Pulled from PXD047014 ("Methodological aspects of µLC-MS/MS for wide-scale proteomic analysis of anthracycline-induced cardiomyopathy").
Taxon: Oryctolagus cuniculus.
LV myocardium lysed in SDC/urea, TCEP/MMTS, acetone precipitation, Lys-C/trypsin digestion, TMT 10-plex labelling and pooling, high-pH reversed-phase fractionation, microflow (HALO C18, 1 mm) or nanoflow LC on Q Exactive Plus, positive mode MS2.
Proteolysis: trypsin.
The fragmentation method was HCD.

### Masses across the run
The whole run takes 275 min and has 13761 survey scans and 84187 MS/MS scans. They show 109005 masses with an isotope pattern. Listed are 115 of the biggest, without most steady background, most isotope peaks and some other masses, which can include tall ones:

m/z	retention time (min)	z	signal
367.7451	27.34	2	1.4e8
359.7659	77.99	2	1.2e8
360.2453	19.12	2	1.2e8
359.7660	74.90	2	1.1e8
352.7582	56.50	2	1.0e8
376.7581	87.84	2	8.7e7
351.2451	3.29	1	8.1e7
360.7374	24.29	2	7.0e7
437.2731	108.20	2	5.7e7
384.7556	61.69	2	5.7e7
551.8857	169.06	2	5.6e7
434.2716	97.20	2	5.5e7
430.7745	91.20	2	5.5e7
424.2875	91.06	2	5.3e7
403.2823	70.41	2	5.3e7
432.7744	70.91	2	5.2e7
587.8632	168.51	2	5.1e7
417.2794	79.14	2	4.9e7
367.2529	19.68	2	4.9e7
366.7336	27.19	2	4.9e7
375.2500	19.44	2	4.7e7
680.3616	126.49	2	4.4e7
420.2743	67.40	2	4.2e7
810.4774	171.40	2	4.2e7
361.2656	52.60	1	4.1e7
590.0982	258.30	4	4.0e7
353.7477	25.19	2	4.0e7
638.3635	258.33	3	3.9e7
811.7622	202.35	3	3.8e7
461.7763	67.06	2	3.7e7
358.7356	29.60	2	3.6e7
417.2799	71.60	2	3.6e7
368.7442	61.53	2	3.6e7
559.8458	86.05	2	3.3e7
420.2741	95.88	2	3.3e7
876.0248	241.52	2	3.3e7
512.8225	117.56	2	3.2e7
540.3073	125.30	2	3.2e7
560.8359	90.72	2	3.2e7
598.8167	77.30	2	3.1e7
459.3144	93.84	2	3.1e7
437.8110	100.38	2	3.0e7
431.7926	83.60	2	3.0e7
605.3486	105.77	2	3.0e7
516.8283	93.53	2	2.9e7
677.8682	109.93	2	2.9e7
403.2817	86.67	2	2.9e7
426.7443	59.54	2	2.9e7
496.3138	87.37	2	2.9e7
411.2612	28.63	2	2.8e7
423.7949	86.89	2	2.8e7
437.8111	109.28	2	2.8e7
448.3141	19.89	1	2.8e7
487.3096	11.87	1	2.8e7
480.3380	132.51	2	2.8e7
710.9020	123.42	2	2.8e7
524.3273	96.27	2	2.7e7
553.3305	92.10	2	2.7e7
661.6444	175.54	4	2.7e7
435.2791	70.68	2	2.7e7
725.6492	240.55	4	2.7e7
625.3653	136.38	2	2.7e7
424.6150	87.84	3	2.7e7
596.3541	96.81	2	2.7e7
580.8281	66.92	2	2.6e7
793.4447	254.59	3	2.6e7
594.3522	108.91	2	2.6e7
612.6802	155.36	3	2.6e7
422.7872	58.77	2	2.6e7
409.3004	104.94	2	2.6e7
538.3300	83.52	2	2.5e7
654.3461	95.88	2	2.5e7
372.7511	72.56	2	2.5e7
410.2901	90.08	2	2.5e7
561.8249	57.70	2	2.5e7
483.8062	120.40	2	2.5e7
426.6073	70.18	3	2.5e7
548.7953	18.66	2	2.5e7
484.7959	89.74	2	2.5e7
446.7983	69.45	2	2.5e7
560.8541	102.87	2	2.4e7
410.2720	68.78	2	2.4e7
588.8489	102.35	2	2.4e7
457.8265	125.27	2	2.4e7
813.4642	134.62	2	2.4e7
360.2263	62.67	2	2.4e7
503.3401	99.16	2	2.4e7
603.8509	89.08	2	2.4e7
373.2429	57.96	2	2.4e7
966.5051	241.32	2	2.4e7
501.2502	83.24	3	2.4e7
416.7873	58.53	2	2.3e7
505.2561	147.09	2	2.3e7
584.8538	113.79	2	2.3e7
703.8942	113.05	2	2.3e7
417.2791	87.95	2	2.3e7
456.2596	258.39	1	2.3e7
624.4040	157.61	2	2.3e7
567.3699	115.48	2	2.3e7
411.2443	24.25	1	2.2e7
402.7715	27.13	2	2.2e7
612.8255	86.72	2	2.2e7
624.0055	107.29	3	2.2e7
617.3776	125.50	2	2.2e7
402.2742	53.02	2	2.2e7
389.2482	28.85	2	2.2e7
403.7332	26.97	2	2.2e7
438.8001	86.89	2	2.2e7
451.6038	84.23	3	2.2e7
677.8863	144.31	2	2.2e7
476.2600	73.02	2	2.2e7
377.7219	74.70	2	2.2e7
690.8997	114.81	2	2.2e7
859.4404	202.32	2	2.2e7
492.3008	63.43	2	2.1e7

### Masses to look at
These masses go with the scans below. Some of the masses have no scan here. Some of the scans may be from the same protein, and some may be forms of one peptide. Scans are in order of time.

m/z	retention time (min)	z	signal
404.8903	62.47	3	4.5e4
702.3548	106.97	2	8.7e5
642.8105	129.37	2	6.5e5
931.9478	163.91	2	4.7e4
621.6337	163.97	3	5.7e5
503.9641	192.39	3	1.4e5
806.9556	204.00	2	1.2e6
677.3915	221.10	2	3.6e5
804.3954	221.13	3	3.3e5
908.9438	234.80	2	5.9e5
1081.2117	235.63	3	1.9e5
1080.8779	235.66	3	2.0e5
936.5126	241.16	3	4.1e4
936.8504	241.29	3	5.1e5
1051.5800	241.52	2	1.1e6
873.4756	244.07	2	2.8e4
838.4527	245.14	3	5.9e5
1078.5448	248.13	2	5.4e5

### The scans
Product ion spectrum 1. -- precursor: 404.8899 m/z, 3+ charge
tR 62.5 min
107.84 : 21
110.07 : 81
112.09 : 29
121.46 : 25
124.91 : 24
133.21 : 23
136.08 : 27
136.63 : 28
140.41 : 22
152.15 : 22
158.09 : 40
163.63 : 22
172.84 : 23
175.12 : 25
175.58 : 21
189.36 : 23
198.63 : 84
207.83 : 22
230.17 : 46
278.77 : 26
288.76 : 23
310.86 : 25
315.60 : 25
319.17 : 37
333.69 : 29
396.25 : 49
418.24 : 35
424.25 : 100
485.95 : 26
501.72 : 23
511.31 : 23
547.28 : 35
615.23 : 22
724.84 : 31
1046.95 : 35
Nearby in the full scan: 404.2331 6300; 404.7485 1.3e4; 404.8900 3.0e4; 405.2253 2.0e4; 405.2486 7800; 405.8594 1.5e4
Peak assignments: y(1) +R (175.12) | y(3) +GS (319.17) | y(4) +V (418.24) | y(5) +E (547.28) | b(2) +[TMT6plex]-GH (424.25) | b(4)²⁺ +LE (333.69) | y(1)-NH3 (158.09) | a(2) (396.25) | Imm-H (110.07) | Imm-R-NH3 (112.09) | intact tag (230.17)
Sequences that fit:
- [TMT6plex]-GHLEEVGSR, probability 99%
Protein: Apolipoprotein E (APOE, P18287)

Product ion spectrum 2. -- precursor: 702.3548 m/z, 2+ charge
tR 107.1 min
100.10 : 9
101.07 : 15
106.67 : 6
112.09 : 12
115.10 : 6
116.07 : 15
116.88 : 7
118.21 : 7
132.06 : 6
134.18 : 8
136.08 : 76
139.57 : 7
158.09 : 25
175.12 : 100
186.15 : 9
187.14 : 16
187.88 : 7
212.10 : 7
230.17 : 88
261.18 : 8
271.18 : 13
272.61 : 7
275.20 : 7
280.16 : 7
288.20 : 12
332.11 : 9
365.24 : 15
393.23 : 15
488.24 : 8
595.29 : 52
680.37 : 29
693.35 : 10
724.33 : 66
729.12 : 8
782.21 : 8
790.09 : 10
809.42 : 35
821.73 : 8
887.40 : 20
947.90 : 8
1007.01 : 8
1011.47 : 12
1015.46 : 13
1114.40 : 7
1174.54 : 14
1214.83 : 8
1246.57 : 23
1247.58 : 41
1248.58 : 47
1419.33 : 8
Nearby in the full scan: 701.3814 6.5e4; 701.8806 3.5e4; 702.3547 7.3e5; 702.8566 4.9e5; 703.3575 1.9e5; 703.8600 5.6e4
Peak assignments: y(1) +R (175.12) | y(2) +L (288.20) | y(5) +YQT (680.37) | y(6) +E (809.42) | y(8) +SD (1011.47) | b(1) +[TMT6plex]-Y (393.23) | b(3) +SD (595.29) | b(4) +E (724.33) | b(5) +Y (887.40) | b(6) +Q (1015.46) | y(1)-NH3 (158.09) | y(2)-NH3 (271.18) | a(1) (365.24) | precursor-H2O²⁺ (693.35) | int(SDE) (332.11) | Imm-Q (101.07) | Imm-R-NH3 (112.09) | Imm-Y (136.08) | intact tag (230.17)
Sequences that fit:
- [TMT6plex]-YSDEYQTLR, probability 99%
Protein: Histidine-rich glycoprotein (HRG, Q28640)

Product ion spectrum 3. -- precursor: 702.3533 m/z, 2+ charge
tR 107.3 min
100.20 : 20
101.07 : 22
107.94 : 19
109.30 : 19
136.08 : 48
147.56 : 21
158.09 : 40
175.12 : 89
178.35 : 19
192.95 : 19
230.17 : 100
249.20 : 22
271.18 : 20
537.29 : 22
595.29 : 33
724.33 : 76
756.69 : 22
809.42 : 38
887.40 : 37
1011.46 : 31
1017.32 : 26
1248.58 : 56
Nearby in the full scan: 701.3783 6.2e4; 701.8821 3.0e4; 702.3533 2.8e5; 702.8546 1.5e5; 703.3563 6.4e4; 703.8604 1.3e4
Same precursor as scan 2 and at about the same time. Shared peaks include that scan's b(3), b(4), b(5), y(1), y(6) and y(8).
Peak assignments: y(1) +R (175.12) | y(6) (809.42) | y(8) +SD (1011.46) | b(3) +[TMT6plex]-YSD (595.29) | b(4) +E (724.33) | b(5) +Y (887.40) | y(1)-NH3 (158.09) | y(2)-NH3 (271.18) | Imm-Q (101.07) | Imm-Y (136.08) | intact tag (230.17)
Sequences that fit:
- [TMT6plex]-YSDEYQTLR, probability 98%
Protein: Histidine-rich glycoprotein (HRG, Q28640)

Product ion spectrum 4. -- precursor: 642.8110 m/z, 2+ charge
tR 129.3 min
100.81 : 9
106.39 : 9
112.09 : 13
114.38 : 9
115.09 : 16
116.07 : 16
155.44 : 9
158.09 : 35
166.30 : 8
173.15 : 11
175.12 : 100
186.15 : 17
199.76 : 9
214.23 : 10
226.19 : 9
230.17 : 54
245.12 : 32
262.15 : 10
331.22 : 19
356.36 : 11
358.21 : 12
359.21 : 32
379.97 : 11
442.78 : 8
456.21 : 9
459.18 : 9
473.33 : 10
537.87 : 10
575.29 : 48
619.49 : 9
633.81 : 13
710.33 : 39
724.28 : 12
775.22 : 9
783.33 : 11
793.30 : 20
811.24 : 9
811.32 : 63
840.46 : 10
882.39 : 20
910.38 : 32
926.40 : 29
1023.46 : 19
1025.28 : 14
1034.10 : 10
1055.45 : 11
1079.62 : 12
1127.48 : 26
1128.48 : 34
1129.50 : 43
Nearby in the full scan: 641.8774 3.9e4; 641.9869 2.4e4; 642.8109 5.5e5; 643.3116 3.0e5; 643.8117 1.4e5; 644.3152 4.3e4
Peak assignments: y(1) +R (175.12) | y(2) +S (262.15) | y(6) (710.33) | y(8) +TD (926.40) | b(1) +[TMT6plex]-E (359.21) | b(3) +TD (575.29) | b(4) +C[Methylthio] (724.28) | b(5) +S (811.32) | b(6) +V (910.38) | b(7) +L (1023.46) | y(1)-NH3 (158.09) | y(2)-NH3 (245.12) | y(3)-NH3 (358.21) | b(5)-H2O (793.30) | a(1) (331.22) | a(6) (882.39) | precursor-H2O²⁺ (633.81) | Imm-R-NH3 (112.09) | intact tag (230.17)
Sequences that fit:
- [TMT6plex]-ETDC[Methylthio]SVLSR, probability 99%
Protein: Histidine-rich glycoprotein (HRG, Q28640)

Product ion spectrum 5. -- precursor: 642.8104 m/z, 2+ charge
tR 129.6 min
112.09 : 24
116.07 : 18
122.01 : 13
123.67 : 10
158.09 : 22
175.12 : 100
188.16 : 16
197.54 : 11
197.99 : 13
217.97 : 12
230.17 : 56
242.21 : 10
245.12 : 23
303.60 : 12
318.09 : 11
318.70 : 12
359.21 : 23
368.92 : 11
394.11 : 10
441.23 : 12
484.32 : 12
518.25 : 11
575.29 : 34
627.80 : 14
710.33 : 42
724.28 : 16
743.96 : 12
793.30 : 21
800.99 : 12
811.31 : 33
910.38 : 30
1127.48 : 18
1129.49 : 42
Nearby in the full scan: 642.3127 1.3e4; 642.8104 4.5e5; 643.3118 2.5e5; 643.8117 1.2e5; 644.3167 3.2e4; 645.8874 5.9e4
Same precursor as scan 4 and at about the same time. Recurring here: that scan's b(1), b(3), b(4), b(5), b(6), y(1) and y(6).
Peak assignments: y(1) +R (175.12) | y(6) (710.33) | b(1) +[TMT6plex]-E (359.21) | b(3) +TD (575.29) | b(4) +C[Methylthio] (724.28) | b(5) +S (811.31) | b(6) +V (910.38) | y(1)-NH3 (158.09) | y(2)-NH3 (245.12) | b(5)-H2O (793.30) | Imm-R-NH3 (112.09) | intact tag (230.17)
Sequences that fit:
- [TMT6plex]-ETDC[Methylthio]SVLSR, probability 99%
Protein: Histidine-rich glycoprotein (HRG, Q28640)

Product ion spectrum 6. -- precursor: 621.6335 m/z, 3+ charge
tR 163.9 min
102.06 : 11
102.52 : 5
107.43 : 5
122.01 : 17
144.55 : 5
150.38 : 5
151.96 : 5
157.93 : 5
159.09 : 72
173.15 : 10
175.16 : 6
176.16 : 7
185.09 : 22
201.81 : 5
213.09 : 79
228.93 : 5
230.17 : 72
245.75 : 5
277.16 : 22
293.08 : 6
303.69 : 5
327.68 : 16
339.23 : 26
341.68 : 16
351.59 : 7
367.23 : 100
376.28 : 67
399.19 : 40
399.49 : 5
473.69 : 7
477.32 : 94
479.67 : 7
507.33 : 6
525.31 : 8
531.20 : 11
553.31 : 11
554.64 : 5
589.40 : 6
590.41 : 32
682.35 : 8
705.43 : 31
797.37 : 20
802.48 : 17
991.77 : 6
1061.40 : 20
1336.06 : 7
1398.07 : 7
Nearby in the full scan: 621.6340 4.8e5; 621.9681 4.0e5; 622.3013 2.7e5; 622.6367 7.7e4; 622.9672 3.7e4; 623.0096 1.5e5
Peak assignments: y(1) +K[TMT6plex] (376.28) | y(2) +T (477.32) | y(3) +L (590.41) | y(4) +D (705.43) | y(5) +P (802.48) | b(1) +[TMT6plex]-H (367.23) | b(2) +W (553.31) | b(2)²⁺ (277.16) | b(3) +E (682.35) | b(3)²⁺ (341.68) | b(4) +D (797.37) | b(4)²⁺ (399.19) | b(5)²⁺ +C[Methylthio] (473.69) | b(6) +D (1061.40) | b(6)²⁺ (531.20) | a(1) (339.23) | a(2) (525.31) | int(DP-CO) (185.09) | int(DP) (213.09) | Imm-E (102.06) | Imm-W (159.09) | intact tag (230.17)
Sequences that fit:
- [TMT6plex]-HWEDC[Methylthio]DPDLTK[TMT6plex], probability 99%
Protein: Histidine-rich glycoprotein (HRG, Q28640)

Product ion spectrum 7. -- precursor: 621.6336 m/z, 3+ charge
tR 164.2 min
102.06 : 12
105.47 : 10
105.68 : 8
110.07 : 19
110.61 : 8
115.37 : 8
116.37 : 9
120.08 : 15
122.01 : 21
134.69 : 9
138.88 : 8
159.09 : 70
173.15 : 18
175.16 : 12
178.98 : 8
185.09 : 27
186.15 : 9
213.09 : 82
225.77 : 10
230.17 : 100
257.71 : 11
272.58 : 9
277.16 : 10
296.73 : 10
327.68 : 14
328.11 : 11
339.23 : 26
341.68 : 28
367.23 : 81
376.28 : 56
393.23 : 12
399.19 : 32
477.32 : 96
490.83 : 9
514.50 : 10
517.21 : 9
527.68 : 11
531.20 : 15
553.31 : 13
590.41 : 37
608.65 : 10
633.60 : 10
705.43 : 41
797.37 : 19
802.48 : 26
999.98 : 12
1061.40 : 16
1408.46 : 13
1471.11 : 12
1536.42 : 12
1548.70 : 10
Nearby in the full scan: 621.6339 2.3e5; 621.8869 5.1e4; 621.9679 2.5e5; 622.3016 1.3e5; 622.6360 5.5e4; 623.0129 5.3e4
The same precursor as scan 6 and at about the same time. Shared peaks include scan 6's b(4)²⁺, b(6), b(6)²⁺, y(1), y(2), y(3), y(4) and y(5).
Peak assignments: y(1) +K[TMT6plex] (376.28) | y(2) +T (477.32) | y(3) +L (590.41) | y(4) +D (705.43) | y(5) +P (802.48) | b(1) +[TMT6plex]-H (367.23) | b(2) +W (553.31) | b(2)²⁺ (277.16) | b(3)²⁺ +E (341.68) | b(4) +D (797.37) | b(4)²⁺ (399.19) | b(6) +C[Methylthio]D (1061.40) | b(6)²⁺ (531.20) | y(5)-NH3²⁺ (393.23) | a(1) (339.23) | int(DP-CO) (185.09) | int(DP) (213.09) | int(DPD) (328.11) | Imm-E (102.06) | Imm-H (110.07) | Imm-W (159.09) | intact tag (230.17)
Sequences that fit:
- [TMT6plex]-HWEDC[Methylthio]DPDLTK[TMT6plex], probability 99%
Protein: Histidine-rich glycoprotein (HRG, Q28640)

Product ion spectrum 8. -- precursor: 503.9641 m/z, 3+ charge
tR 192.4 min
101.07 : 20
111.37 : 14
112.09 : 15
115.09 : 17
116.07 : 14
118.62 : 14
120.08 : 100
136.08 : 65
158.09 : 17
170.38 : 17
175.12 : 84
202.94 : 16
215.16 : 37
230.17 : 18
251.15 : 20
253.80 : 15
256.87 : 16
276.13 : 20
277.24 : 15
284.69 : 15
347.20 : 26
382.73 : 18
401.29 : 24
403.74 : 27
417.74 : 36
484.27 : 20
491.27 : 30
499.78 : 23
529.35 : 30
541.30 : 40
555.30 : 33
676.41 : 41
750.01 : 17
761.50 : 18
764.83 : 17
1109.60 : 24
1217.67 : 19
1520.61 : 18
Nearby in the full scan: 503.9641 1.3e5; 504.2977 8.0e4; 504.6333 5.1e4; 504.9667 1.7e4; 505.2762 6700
Peak assignments: y(1) +R (175.12) | y(3) +LL (401.29) | y(4) +Q (529.35) | y(5) +F (676.41) | b(2)²⁺ +[TMT6plex]-RD (251.15) | b(5)²⁺ +GYL (417.74) | b(6)²⁺ +F (491.27) | b(7) +Q (1109.60) | b(7)²⁺ (555.30) | y(1)-NH3 (158.09) | b(2)-NH3 (484.27) | b(3)-NH3 (541.30) | int(FQ) (276.13) | Imm-Q (101.07) | Imm-R-NH3 (112.09) | Imm-F (120.08) | Imm-Y (136.08) | intact tag (230.17)
Sequences that fit:
- [TMT6plex]-RDGYLFQLLR, probability 99%
Protein: Histidine-rich glycoprotein (HRG, Q28640)

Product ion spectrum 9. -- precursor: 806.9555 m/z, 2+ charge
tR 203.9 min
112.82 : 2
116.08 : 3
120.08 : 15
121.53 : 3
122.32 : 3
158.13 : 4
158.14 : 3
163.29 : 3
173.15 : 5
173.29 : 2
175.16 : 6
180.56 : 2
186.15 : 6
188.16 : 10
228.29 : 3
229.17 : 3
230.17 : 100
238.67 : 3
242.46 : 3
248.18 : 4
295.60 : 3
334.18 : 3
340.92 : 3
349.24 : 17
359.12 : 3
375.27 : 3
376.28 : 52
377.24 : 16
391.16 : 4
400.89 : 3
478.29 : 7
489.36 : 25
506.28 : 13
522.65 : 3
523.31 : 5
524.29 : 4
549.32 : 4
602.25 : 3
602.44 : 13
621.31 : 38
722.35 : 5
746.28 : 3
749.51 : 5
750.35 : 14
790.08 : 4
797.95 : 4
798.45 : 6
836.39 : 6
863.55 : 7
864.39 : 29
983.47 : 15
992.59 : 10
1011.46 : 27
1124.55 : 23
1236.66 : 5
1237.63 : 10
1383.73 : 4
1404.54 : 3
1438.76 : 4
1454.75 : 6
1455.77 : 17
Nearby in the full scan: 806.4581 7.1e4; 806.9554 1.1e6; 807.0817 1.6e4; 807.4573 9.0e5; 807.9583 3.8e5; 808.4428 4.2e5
Peak assignments: y(1) +K[TMT6plex] (376.28) | y(2) +L (489.36) | y(3) +L (602.44) | y(4) +F (749.51) | y(5) +N (863.55) | y(6) +E (992.59) | y(8) +ED (1236.66) | b(1) +[TMT6plex]-F (377.24) | b(2) +E (506.28) | b(3) +D (621.31) | b(4) +E (750.35) | b(5) +N (864.39) | b(6) +F (1011.46) | b(7) +L (1124.55) | b(8) +L (1237.63) | a(1) (349.24) | a(2) (478.29) | a(4) (722.35) | a(5) (836.39) | a(6) (983.47) | precursor-H2O²⁺ (797.95) | precursor-NH3²⁺ (798.45) | int(DEN) (359.12) | int(ENF) (391.16) | Imm-F (120.08) | intact tag (230.17)
Sequences that fit:
- [TMT6plex]-FEDENFLLK[TMT6plex], probability 99%
Protein: Peptidyl-prolyl cis-trans isomerase A (PPIA, Q9TTC6)

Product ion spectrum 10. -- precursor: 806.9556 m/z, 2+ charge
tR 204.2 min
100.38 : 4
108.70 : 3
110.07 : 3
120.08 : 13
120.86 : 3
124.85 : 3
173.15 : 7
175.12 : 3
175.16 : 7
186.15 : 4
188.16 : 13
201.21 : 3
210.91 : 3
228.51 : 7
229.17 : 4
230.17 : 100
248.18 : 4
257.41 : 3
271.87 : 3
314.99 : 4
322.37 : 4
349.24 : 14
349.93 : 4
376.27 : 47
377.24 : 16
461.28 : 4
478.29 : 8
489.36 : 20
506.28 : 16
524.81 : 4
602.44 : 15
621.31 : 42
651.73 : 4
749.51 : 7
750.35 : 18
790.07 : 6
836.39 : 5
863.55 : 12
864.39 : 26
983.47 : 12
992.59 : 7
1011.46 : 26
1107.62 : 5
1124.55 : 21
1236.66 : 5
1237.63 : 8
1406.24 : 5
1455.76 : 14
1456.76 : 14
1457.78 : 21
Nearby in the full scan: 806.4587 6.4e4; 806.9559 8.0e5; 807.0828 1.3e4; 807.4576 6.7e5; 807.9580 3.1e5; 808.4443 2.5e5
The same precursor as scan 9 and at about the same time. Shared peaks include scan 9's b(8), y(1), y(2), y(3), y(4), y(5), y(6) and y(8).
Peak assignments: y(1) +K[TMT6plex] (376.27) | y(2) +L (489.36) | y(3) +L (602.44) | y(4) +F (749.51) | y(5) +N (863.55) | y(6) +E (992.59) | y(7) +D (1107.62) | y(8) +E (1236.66) | b(1) +[TMT6plex]-F (377.24) | b(2) +E (506.28) | b(3) +D (621.31) | b(4) +E (750.35) | b(5) +N (864.39) | b(6) +F (1011.46) | b(7) +L (1124.55) | b(8) +L (1237.63) | a(1) (349.24) | a(2) (478.29) | a(5) (836.39) | a(6) (983.47) | Imm-F (120.08) | intact tag (230.17)
Sequences that fit:
- [TMT6plex]-FEDENFLLK[TMT6plex], probability 99%
Protein: Peptidyl-prolyl cis-trans isomerase A (PPIA, Q9TTC6)

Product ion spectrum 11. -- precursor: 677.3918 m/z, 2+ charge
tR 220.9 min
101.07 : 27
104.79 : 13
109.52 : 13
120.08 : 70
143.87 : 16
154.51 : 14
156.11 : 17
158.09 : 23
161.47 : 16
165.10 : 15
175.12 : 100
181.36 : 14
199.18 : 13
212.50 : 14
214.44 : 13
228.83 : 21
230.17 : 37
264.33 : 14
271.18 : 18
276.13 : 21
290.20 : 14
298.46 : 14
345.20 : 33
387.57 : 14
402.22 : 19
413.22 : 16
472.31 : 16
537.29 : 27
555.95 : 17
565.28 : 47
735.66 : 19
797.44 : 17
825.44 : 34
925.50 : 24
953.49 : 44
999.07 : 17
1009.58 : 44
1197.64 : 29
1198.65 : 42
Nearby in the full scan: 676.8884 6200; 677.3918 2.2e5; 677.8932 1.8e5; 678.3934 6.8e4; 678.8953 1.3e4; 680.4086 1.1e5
Peak assignments: y(1) +R (175.12) | y(8) (1009.58) | b(1) +[TMT6plex]-D (345.20) | b(2) +G (402.22) | b(3) +Y (565.28) | b(5) +LF (825.44) | b(6) +Q (953.49) | y(1)-NH3 (158.09) | y(2)-NH3 (271.18) | a(3) (537.29) | a(5) (797.44) | a(6) (925.50) | int(FQ) (276.13) | Imm-Q (101.07) | Imm-F (120.08) | intact tag (230.17)
Sequences that fit:
- [TMT6plex]-DGYLFQLLR, probability 99%
Protein: Histidine-rich glycoprotein (HRG, Q28640)

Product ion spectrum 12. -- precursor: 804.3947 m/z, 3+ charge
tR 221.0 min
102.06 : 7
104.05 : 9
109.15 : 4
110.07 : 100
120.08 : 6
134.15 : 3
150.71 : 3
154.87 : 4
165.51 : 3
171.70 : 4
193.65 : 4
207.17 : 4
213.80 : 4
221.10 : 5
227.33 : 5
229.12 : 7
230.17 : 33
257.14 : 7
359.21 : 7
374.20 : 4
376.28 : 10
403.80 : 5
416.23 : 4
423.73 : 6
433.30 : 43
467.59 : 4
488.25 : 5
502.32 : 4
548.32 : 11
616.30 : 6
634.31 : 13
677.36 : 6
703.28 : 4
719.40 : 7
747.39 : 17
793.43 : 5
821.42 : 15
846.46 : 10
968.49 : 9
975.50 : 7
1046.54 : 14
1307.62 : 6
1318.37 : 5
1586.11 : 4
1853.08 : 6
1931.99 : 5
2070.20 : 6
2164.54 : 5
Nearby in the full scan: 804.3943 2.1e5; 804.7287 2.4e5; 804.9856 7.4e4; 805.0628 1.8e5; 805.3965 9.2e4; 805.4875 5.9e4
Peak assignments: y(1) +K[TMT6plex] (376.28) | y(2) +G (433.30) | y(3) +N[Deamidated] (548.32) | y(4) +E (677.36) | y(6) +GS (821.42) | y(7) +F (968.49) | b(1) +[TMT6plex]-E (359.21) | b(2) +G (416.23) | b(4) +MS (634.31) | b(5) +I (747.39) | b(6) +V (846.46) | b(7) +E (975.50) | b(8) +A (1046.54) | b(4)-H2O (616.30) | a(5) (719.40) | int(VE) (229.12) | Imm-E (102.06) | Imm-M (104.05) | Imm-H (110.07) | Imm-F (120.08) | intact tag (230.17)
Sequences that fit:
- [TMT6plex]-EGMSIVEAMEHFGSEN[Deamidated]GK[TMT6plex], probability 99%
Protein: Peptidyl-prolyl cis-trans isomerase A (PPIA, Q9TTC6)

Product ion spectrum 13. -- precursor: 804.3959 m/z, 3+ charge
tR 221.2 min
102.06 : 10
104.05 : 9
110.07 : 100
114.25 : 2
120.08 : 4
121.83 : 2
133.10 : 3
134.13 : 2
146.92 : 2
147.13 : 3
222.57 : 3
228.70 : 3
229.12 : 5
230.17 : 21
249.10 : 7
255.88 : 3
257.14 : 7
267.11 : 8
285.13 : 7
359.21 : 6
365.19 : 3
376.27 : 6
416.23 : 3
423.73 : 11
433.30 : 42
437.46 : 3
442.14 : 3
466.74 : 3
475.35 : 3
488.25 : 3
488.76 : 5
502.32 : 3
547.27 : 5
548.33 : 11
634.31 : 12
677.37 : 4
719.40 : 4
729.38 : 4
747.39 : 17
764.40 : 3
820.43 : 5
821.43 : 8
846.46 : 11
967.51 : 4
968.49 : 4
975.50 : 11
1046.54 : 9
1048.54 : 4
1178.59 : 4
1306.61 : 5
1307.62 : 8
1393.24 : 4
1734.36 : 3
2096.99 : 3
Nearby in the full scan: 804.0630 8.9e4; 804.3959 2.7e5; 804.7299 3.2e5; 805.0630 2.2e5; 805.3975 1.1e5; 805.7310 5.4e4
Same precursor as scan 12 and at about the same time. Recurring here: scan 12's b(7), b(8), y(1), y(2), y(3), y(4), y(6) and y(7).
Peak assignments: y(1) +K[TMT6plex] (376.27) | y(2) +G (433.30) | y(3) +N[Deamidated] (548.33) | y(4) +E (677.37) | y(5) +S (764.40) | y(6) +G (821.43) | y(7) +F (968.49) | b(1) +[TMT6plex]-E (359.21) | b(2) +G (416.23) | b(3) +M (547.27) | b(4) +S (634.31) | b(5) +I (747.39) | b(6) +V (846.46) | b(7) +E (975.50) | b(8) +A (1046.54) | b(10) +ME (1306.61) | b(5)-H2O (729.38) | a(5) (719.40) | int(VE) (229.12) | int(EH-H2O) (249.10) | int(HF-CO) (257.14) | int(EH) (267.11) | int(HF) (285.13) | Imm-E (102.06) | Imm-M (104.05) | Imm-H (110.07) | Imm-F (120.08) | intact tag (230.17) | b(10) 13C (1307.62)
Sequences that fit:
- [TMT6plex]-EGMSIVEAMEHFGSEN[Deamidated]GK[TMT6plex], probability 99%
Protein: Peptidyl-prolyl cis-trans isomerase A (PPIA, Q9TTC6)

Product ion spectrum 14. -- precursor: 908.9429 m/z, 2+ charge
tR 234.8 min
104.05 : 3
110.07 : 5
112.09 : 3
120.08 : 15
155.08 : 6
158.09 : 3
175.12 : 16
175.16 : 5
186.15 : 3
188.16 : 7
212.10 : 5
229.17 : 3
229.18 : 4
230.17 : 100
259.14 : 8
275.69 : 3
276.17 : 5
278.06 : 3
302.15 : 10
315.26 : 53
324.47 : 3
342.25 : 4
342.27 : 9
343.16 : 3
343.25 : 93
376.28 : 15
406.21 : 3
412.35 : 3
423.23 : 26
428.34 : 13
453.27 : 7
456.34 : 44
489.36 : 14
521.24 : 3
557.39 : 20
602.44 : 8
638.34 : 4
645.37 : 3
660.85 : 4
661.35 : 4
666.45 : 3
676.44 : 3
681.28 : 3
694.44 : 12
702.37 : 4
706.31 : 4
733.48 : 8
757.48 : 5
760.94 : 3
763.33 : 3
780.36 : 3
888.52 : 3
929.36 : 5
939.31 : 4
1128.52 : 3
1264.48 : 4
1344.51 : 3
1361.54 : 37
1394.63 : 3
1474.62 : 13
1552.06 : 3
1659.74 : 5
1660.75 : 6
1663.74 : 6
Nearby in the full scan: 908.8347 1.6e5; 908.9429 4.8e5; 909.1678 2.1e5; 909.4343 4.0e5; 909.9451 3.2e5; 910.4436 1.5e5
Peak assignments: y(1) +R (175.12) | y(2) +T (276.17) | y(3) +F (423.23) | y(7) (780.36) | y(8) +C[Methylthio] (929.36) | y(11) +GFM (1264.48) | y(12) +P (1361.54) | y(12)²⁺ (681.28) | y(13) +I (1474.62) | b(1) +[TMT6plex]-I (343.25) | b(2) +I (456.34) | b(5) +PGF (757.48) | b(6) +M (888.52) | y(1)-NH3 (158.09) | y(2)-NH3 (259.14) | y(3)-NH3 (406.21) | y(4)-NH3 (521.24) | y(7)-NH3 (763.33) | y(12)-NH3 (1344.51) | a(1) (315.26) | a(2) (428.34) | int(PG) (155.08) | int(C[Methylthio]Q) (278.06) | int(PGF) (302.15) | Imm-M (104.05) | Imm-R-NH3 (112.09) | Imm-F (120.08) | intact tag (230.17)
Sequences that fit:
- [TMT6plex]-IIPGFMC[Methylthio]QGGDFTR, probability 99%
Protein: Peptidyl-prolyl cis-trans isomerase A (PPIA, Q9TTC6)

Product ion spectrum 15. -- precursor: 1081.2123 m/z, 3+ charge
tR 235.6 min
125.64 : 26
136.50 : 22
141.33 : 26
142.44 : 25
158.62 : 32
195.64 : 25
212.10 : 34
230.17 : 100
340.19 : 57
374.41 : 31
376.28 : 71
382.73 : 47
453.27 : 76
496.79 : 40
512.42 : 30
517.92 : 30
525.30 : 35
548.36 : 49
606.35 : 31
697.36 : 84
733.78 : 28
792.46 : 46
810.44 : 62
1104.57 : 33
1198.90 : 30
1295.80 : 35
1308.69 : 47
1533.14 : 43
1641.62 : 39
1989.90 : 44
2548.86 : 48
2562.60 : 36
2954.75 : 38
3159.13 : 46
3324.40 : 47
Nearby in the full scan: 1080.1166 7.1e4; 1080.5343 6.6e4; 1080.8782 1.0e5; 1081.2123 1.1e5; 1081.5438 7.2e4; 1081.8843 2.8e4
Peak assignments: y(1) +K[TMT6plex] (376.28) | y(3) +TA (548.36) | y(4) +C[Methylthio] (697.36) | y(5) +I (810.44) | y(7) +FF (1104.57) | b(3) +[TMT6plex]-HTG (525.30) | b(5)²⁺ +PG (340.19) | b(6) +I (792.46) | b(7)²⁺ +L (453.27) | b(8)²⁺ +S (496.79) | b(11) +MAN (1308.69) | int(PN) (212.10) | intact tag (230.17)
Sequences that fit:
- [TMT6plex]-HTGPGILSMANAGPNTN[Deamidated]GSQFFIC[Methylthio]TAK[TMT6plex] with an M+2 precursor, probability 65%
- [TMT6plex]-HTGPGILSMANAGPN[Deamidated]TNGSQFFIC[Methylthio]TAK[TMT6plex] with an M+2 precursor, probability 15%
- [TMT6plex]-HTGPGILSMANAGPNTNGSQ[Deamidated]FFIC[Methylthio]TAK[TMT6plex] with an M+2 precursor, probability 5%
Protein: Peptidyl-prolyl cis-trans isomerase A (PPIA, Q9TTC6)

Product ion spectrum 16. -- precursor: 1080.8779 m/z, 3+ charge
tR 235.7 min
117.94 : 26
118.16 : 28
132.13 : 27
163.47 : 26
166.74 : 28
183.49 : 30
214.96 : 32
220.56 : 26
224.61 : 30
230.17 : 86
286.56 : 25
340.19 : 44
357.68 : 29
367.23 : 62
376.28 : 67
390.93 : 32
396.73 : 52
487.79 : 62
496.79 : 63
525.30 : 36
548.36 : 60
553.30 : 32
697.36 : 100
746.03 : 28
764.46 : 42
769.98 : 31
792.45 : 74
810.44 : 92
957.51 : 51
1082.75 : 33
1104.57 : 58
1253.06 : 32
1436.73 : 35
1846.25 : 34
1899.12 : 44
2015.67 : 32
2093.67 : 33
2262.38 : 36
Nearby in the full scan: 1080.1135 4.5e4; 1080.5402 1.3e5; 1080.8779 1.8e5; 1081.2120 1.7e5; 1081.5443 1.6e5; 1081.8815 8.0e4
Peak assignments: y(1) +K[TMT6plex] (376.28) | y(3) +TA (548.36) | y(4) +C[Methylthio] (697.36) | y(5) +I (810.44) | y(6) +F (957.51) | y(7) +F (1104.57) | b(1) +[TMT6plex]-H (367.23) | b(3) +TG (525.30) | b(5)²⁺ +PG (340.19) | intact tag (230.17)
Sequences that fit:
- [TMT6plex]-HTGPGVLSM[Oxidation]ANAGPNTNGSQFFIC[Methylthio]TAK[TMT6plex], probability 70%
- [TMT6plex]-HTGPGLVSM[Oxidation]ANAGPNTNGSQFFIC[Methylthio]TAK[TMT6plex], probability 20%
Two adjacent residues could be the other way round.
Protein: a variant or close relative of Peptidyl-prolyl cis-trans isomerase A (PPIA, Q9TTC6), if the peptide is right

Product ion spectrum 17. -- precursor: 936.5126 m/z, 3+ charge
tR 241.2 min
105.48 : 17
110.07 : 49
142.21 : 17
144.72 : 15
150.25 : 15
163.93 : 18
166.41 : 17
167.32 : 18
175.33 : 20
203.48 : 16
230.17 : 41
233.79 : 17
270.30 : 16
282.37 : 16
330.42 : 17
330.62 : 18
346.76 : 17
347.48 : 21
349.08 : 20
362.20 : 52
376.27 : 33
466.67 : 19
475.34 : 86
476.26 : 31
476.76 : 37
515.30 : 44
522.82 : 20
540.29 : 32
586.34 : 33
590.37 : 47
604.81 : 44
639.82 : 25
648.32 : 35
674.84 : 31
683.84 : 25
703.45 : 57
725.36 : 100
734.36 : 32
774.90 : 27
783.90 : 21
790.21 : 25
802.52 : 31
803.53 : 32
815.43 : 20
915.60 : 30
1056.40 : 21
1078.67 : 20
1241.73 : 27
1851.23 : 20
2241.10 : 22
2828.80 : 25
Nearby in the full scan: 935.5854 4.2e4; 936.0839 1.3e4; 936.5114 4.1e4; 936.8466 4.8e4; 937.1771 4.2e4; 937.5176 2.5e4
Peak assignments: y(1) +K[TMT6plex] (376.27) | y(2) +V (475.34) | y(3) +D (590.37) | y(4) +L (703.45) | y(5) +V (802.52) | y(6) +L (915.60) | y(7) +Y (1078.67) | y(8) +Y (1241.73) | b(3) +[TMT6plex]-VAD (515.30) | b(4) +A (586.34) | b(5)²⁺ +H (362.20) | b(7)²⁺ +LD (476.26) | b(9)²⁺ +GA (540.29) | b(10)²⁺ +E (604.81) | b(11)²⁺ +S (648.32) | b(12)²⁺ +A (683.84) | b(13)²⁺ +T (734.36) | b(14)²⁺ +V (783.90) | b(12)-H2O²⁺ (674.84) | b(13)-H2O²⁺ (725.36) | b(14)-H2O²⁺ (774.90) | Imm-H (110.07) | intact tag (230.17) | b(7)²⁺ 13C (476.76) | y(5) 13C (803.53)
Sequences that fit:
- [TMT6plex]-VADAHLDGAESATVYYLVLDVK[TMT6plex], probability 99%
Protein: Histidine-rich glycoprotein (HRG, Q28640)

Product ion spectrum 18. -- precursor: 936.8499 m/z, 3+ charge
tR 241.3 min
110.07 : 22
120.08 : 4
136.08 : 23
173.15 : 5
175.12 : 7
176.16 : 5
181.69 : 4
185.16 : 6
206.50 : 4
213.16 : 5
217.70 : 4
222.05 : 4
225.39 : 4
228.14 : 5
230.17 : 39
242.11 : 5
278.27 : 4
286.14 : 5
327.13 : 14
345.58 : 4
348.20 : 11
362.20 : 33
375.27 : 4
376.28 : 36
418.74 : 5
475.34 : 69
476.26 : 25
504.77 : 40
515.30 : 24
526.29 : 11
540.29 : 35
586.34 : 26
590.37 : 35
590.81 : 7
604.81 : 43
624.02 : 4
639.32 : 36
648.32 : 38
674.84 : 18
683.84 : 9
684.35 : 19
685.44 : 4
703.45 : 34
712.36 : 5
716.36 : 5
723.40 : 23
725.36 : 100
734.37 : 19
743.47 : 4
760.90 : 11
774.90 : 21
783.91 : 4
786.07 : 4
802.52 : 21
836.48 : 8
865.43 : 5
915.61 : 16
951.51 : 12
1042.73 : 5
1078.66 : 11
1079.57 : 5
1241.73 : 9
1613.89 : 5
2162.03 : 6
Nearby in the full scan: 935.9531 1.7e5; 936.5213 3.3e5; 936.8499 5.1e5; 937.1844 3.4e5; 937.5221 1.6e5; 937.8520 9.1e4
Peak assignments: y(1) +K[TMT6plex] (376.28) | y(2) +V (475.34) | y(3) +D (590.37) | y(4) +L (703.45) | y(5) +V (802.52) | y(6) +L (915.61) | y(7) +Y (1078.66) | y(8) +Y (1241.73) | b(3) +[TMT6plex]-VAD (515.30) | b(4) +A (586.34) | b(5) +H (723.40) | b(5)²⁺ (362.20) | b(6) +L (836.48) | b(6)²⁺ (418.74) | b(7) +D (951.51) | b(7)²⁺ (476.26) | b(8)²⁺ +G (504.77) | b(9) +A (1079.57) | b(9)²⁺ (540.29) | b(10)²⁺ +E (604.81) | b(11)²⁺ +S (648.32) | b(12)²⁺ +A (683.84) | b(13)²⁺ +T (734.37) | b(15)²⁺ +VY (865.43) | y(4)-H2O (685.44) | b(11)-H2O²⁺ (639.32) | b(12)-H2O²⁺ (674.84) | b(13)-H2O²⁺ (725.36) | b(14)-H2O²⁺ (774.90) | int(LV-CO) (185.16) | int(LV) (213.16) | int(LDG) (286.14) | int(YY) (327.13) | Imm-H (110.07) | Imm-Y (136.08) | intact tag (230.17) | b(12)²⁺ 13C (684.35)
Sequences that fit:
- [TMT6plex]-VADAHLDGAESATVYYLVLDVK[TMT6plex] with an M+1 precursor, probability 99%
Protein: Histidine-rich glycoprotein (HRG, Q28640)

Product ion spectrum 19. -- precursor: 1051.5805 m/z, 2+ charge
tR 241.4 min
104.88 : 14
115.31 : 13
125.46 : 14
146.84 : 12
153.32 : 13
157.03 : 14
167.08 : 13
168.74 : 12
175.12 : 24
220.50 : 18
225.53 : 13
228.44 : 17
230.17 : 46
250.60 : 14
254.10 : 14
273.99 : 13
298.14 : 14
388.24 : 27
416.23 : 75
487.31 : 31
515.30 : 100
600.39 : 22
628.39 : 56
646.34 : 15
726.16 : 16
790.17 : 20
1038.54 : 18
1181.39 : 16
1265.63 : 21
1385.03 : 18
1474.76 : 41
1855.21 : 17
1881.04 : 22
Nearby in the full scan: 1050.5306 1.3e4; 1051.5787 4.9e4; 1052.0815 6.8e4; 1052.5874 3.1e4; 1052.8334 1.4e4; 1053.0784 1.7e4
Peak assignments: y(1) +R (175.12) | y(9) (1038.54) | y(13) (1474.76) | b(2) +[TMT6plex]-GE (416.23) | b(3) +V (515.30) | b(4) +L (628.39) | a(2) (388.24) | a(3) (487.31) | a(4) (600.39) | int(PEA) (298.14) | intact tag (230.17)
Sequences that fit:
- [TMT6plex]-GEVLPLPEANFPSFSLR, probability 90%
Protein: a variant or close relative of Histidine-rich glycoprotein (HRG, Q28640)

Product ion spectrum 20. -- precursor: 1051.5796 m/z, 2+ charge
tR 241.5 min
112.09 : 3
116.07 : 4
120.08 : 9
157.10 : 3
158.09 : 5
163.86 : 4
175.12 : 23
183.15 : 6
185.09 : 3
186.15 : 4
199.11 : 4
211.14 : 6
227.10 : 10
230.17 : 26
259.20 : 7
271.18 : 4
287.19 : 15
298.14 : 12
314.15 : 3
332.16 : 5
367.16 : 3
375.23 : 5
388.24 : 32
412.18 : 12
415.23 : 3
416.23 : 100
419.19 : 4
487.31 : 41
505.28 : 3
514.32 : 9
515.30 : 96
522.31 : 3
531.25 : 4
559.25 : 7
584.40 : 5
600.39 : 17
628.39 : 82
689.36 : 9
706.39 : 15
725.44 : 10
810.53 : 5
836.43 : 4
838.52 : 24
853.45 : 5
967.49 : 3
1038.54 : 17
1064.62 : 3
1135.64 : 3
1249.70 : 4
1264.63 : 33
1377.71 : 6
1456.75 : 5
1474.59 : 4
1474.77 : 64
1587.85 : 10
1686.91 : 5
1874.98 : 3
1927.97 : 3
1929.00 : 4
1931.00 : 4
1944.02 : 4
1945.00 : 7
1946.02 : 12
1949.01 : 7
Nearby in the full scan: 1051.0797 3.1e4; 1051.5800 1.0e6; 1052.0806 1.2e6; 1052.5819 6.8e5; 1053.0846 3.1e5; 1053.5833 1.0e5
The same precursor as scan 19 and at about the same time. Shared peaks include that scan's b(2), b(3), b(4), y(1), y(9) and y(13).
Peak assignments: y(1) +R (175.12) | y(3) +SL (375.23) | y(4) +F (522.31) | y(6) +PS (706.39) | y(7) +F (853.45) | y(8) +N (967.49) | y(9) +A (1038.54) | y(11) +PE (1264.63) | y(12) +L (1377.71) | y(12)²⁺ (689.36) | y(13) +P (1474.77) | y(14) +L (1587.85) | y(15) +V (1686.91) | b(1) +[TMT6plex]-G (287.19) | b(2) +E (416.23) | b(3) +V (515.30) | b(4) +L (628.39) | b(5) +P (725.44) | b(6) +L (838.52) | b(8) +PE (1064.62) | b(10) +AN (1249.70) | y(1)-NH3 (158.09) | y(2)-NH3 (271.18) | y(4)-NH3 (505.28) | y(7)-NH3 (836.43) | y(13)-H2O (1456.75) | a(1) (259.20) | a(2) (388.24) | a(3) (487.31) | a(4) (600.39) | a(6) (810.53) | int(PS-CO) (157.10) | int(LP-CO) (183.15) | int(PS) (185.09) | int(PE-CO) (199.11) | int(LP) (211.14) | int(PE) (227.10) | int(PEA) (298.14) | int(FPS-H2O) (314.15) | int(FPS) (332.16) | int(PEAN) (412.18) | int(PSFS) (419.19) | int(PEANF) (559.25) | Imm-R-NH3 (112.09) | Imm-F (120.08) | intact tag (230.17)
Sequences that fit:
- [TMT6plex]-GEVLPLPEANFPSFSLR, probability 99%
Protein: a variant or close relative of Histidine-rich glycoprotein (HRG, Q28640)

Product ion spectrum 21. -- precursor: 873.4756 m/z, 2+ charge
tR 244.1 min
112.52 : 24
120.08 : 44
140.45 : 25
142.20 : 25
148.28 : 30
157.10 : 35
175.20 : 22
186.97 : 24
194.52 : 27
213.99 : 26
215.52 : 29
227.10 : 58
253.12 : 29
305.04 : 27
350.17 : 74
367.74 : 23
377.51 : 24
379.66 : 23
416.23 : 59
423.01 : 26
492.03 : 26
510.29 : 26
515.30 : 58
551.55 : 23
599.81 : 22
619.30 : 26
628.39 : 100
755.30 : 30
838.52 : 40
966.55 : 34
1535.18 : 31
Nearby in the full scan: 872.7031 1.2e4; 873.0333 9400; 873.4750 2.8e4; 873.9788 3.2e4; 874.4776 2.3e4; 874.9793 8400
Against scan 20, the neutral mass is about 356.21 Da lighter. Shared peaks include scan 20's b(2), b(3), b(4) and b(6). Shifted by that mass: that scan's y(6) to 350.17 (y(3) here).
Peak assignments: y(2) +SF (253.12) | y(3) +P (350.17) | b(2) +[TMT6plex]-GE (416.23) | b(3) +V (515.30) | b(4) +L (628.39) | b(6) +PL (838.52) | Imm-F (120.08)
Sequences that fit:
- [TMT6plex]-GEVLPLPEANFPSF, probability 75%
Protein: a variant or close relative of Histidine-rich glycoprotein (HRG, Q28640), if the peptide is right

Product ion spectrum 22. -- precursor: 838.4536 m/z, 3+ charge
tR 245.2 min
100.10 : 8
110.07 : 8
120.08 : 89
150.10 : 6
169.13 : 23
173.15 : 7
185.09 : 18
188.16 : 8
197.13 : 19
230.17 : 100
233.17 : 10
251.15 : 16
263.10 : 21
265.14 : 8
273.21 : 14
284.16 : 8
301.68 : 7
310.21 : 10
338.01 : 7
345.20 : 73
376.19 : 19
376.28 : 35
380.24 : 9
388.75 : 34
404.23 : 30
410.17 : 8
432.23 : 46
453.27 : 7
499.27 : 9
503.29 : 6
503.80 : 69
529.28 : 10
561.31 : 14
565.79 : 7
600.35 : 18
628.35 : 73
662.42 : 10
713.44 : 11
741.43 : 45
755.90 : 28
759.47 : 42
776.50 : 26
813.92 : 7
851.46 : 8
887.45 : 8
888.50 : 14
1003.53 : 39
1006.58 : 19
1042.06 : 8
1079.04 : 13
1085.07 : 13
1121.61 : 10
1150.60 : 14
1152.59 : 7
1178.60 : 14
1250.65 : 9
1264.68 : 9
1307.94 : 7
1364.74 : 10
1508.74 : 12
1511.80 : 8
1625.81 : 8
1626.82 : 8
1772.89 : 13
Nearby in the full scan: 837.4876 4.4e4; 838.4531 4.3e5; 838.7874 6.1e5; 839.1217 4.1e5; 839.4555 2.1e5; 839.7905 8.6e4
Peak assignments: y(1) +K[TMT6plex] (376.28) | y(4) +PFR (776.50) | y(4)²⁺ (388.75) | y(5)²⁺ +E (453.27) | y(6) +T (1006.58) | y(6)²⁺ (503.80) | y(7) +D (1121.61) | y(7)²⁺ (561.31) | y(8) +E (1250.65) | y(10)²⁺ +FI (755.90) | y(12) +FD (1772.89) | y(16)²⁺ (1085.07) | b(1) +[TMT6plex]-D (345.20) | b(2) +S (432.23) | b(3) +P (529.28) | b(4) +V (628.35) | b(5) +L (741.43) | b(6) +F (888.50) | b(7) +D (1003.53) | b(8) +F (1150.60) | y(3)-NH3 (662.42) | y(4)-NH3 (759.47) | y(4)-NH3²⁺ (380.24) | a(2) (404.23) | a(4) (600.35) | a(5) (713.44) | int(PV-CO) (169.13) | int(SP) (185.09) | int(PV) (197.13) | int(FD) (263.10) | int(SPV) (284.16) | int(PVL) (310.21) | int(LFD) (376.19) | int(FDF) (410.17) | Imm-F (120.08) | intact tag (230.17)
Sequences that fit:
- [TMT6plex]-DSPVLFDFIEDTEPFRK[TMT6plex], probability 99%
Protein: Histidine-rich glycoprotein (HRG, Q28640)

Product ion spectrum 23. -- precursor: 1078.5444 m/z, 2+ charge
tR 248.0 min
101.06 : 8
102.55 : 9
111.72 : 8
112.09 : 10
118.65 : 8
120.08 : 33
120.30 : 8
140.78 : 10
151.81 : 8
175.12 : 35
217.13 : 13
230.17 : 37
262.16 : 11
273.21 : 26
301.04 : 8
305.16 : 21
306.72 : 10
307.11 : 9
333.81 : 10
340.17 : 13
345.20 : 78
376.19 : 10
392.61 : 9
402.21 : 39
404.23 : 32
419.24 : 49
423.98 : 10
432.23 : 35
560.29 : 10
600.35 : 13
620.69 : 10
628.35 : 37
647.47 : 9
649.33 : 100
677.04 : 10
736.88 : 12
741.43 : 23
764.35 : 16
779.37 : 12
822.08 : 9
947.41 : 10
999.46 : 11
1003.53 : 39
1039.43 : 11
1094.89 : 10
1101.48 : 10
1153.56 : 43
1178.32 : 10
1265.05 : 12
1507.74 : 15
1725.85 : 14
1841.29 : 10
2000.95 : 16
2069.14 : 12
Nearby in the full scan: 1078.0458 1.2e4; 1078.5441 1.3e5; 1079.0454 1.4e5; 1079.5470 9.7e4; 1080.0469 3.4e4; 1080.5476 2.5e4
Against scan 22, this peptide measures about 357.26 Da lighter. Shared peaks include that scan's b(1), b(2), b(4), b(5) and b(7). Shifted by that mass: scan 22's y(4) to 419.24 (y(3) here), y(6) to 649.33 (y(5) here), y(7) to 764.35 (y(6) here).
Peak assignments: y(1) +R (175.12) | y(3) +PF (419.24) | y(5) +TE (649.33) | y(6) +D (764.35) | y(9) +FIE (1153.56) | b(1) +[TMT6plex]-D (345.20) | b(2) +S (432.23) | b(4) +PV (628.35) | b(5) +L (741.43) | b(7) +FD (1003.53) | b(11) (1507.74) | y(2)-NH3 (305.16) | y(3)-NH3 (402.21) | a(2) (404.23) | a(4) (600.35) | int(LFD) (376.19) | Imm-R-NH3 (112.09) | Imm-F (120.08) | intact tag (230.17)
Sequences that fit:
- [TMT6plex]-DSPVLFDFIEDTEPFR, probability 99%
Protein: Histidine-rich glycoprotein (HRG, Q28640)

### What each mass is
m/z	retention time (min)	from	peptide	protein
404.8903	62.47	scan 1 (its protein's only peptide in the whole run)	[TMT6plex]-GHLEEVGSR	APOE (rests on one peptide)
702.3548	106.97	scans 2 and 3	[TMT6plex]-YSDEYQTLR	HRG
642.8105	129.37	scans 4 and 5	[TMT6plex]-ETDC[Methylthio]SVLSR	HRG
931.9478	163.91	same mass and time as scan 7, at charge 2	[TMT6plex]-HWEDC[Methylthio]DPDLTK[TMT6plex]	HRG
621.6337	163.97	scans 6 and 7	[TMT6plex]-HWEDC[Methylthio]DPDLTK[TMT6plex]	HRG
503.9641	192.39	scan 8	[TMT6plex]-RDGYLFQLLR	HRG
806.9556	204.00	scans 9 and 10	[TMT6plex]-FEDENFLLK[TMT6plex]	PPIA
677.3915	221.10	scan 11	[TMT6plex]-DGYLFQLLR	HRG
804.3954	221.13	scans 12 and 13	[TMT6plex]-EGMSIVEAMEHFGSEN[Deamidated]GK[TMT6plex]	PPIA
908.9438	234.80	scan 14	[TMT6plex]-IIPGFMC[Methylthio]QGGDFTR	PPIA
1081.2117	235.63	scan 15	[TMT6plex]-HTGPGILSMANAGPNTN[Deamidated]GSQFFIC[Methylthio]TAK[TMT6plex] with an M+2 precursor (uncertain)	PPIA
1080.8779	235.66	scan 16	[TMT6plex]-HTGPGVLSM[Oxidation]ANAGPNTNGSQFFIC[Methylthio]TAK[TMT6plex] (uncertain)	a variant or close relative of PPIA, if the peptide is right
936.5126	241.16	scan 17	[TMT6plex]-VADAHLDGAESATVYYLVLDVK[TMT6plex]	HRG
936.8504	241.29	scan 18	[TMT6plex]-VADAHLDGAESATVYYLVLDVK[TMT6plex] with an M+1 precursor	HRG
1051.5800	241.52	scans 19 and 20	[TMT6plex]-GEVLPLPEANFPSFSLR	a variant or close relative of HRG
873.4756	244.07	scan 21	[TMT6plex]-GEVLPLPEANFPSF (uncertain)	a variant or close relative of HRG, if the peptide is right
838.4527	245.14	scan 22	[TMT6plex]-DSPVLFDFIEDTEPFRK[TMT6plex]	HRG
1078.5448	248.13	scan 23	[TMT6plex]-DSPVLFDFIEDTEPFR	HRG

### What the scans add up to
- Scans 2, 3, 4, 5, 6, 7, 8, 11, 17, 18, 19, 20, 22 and 23: 9 peptides of Histidine-rich glycoprotein (HRG, Q28640) or of its close relatives. Scan 21 may belong here too.
- Scans 9, 10, 12, 13, 14 and 15: 4 peptides of Peptidyl-prolyl cis-trans isomerase A (PPIA, Q9TTC6). These scans cover residues 56-69, 83-118 and 134-151 of its 164 residues. Scan 16 may belong here too.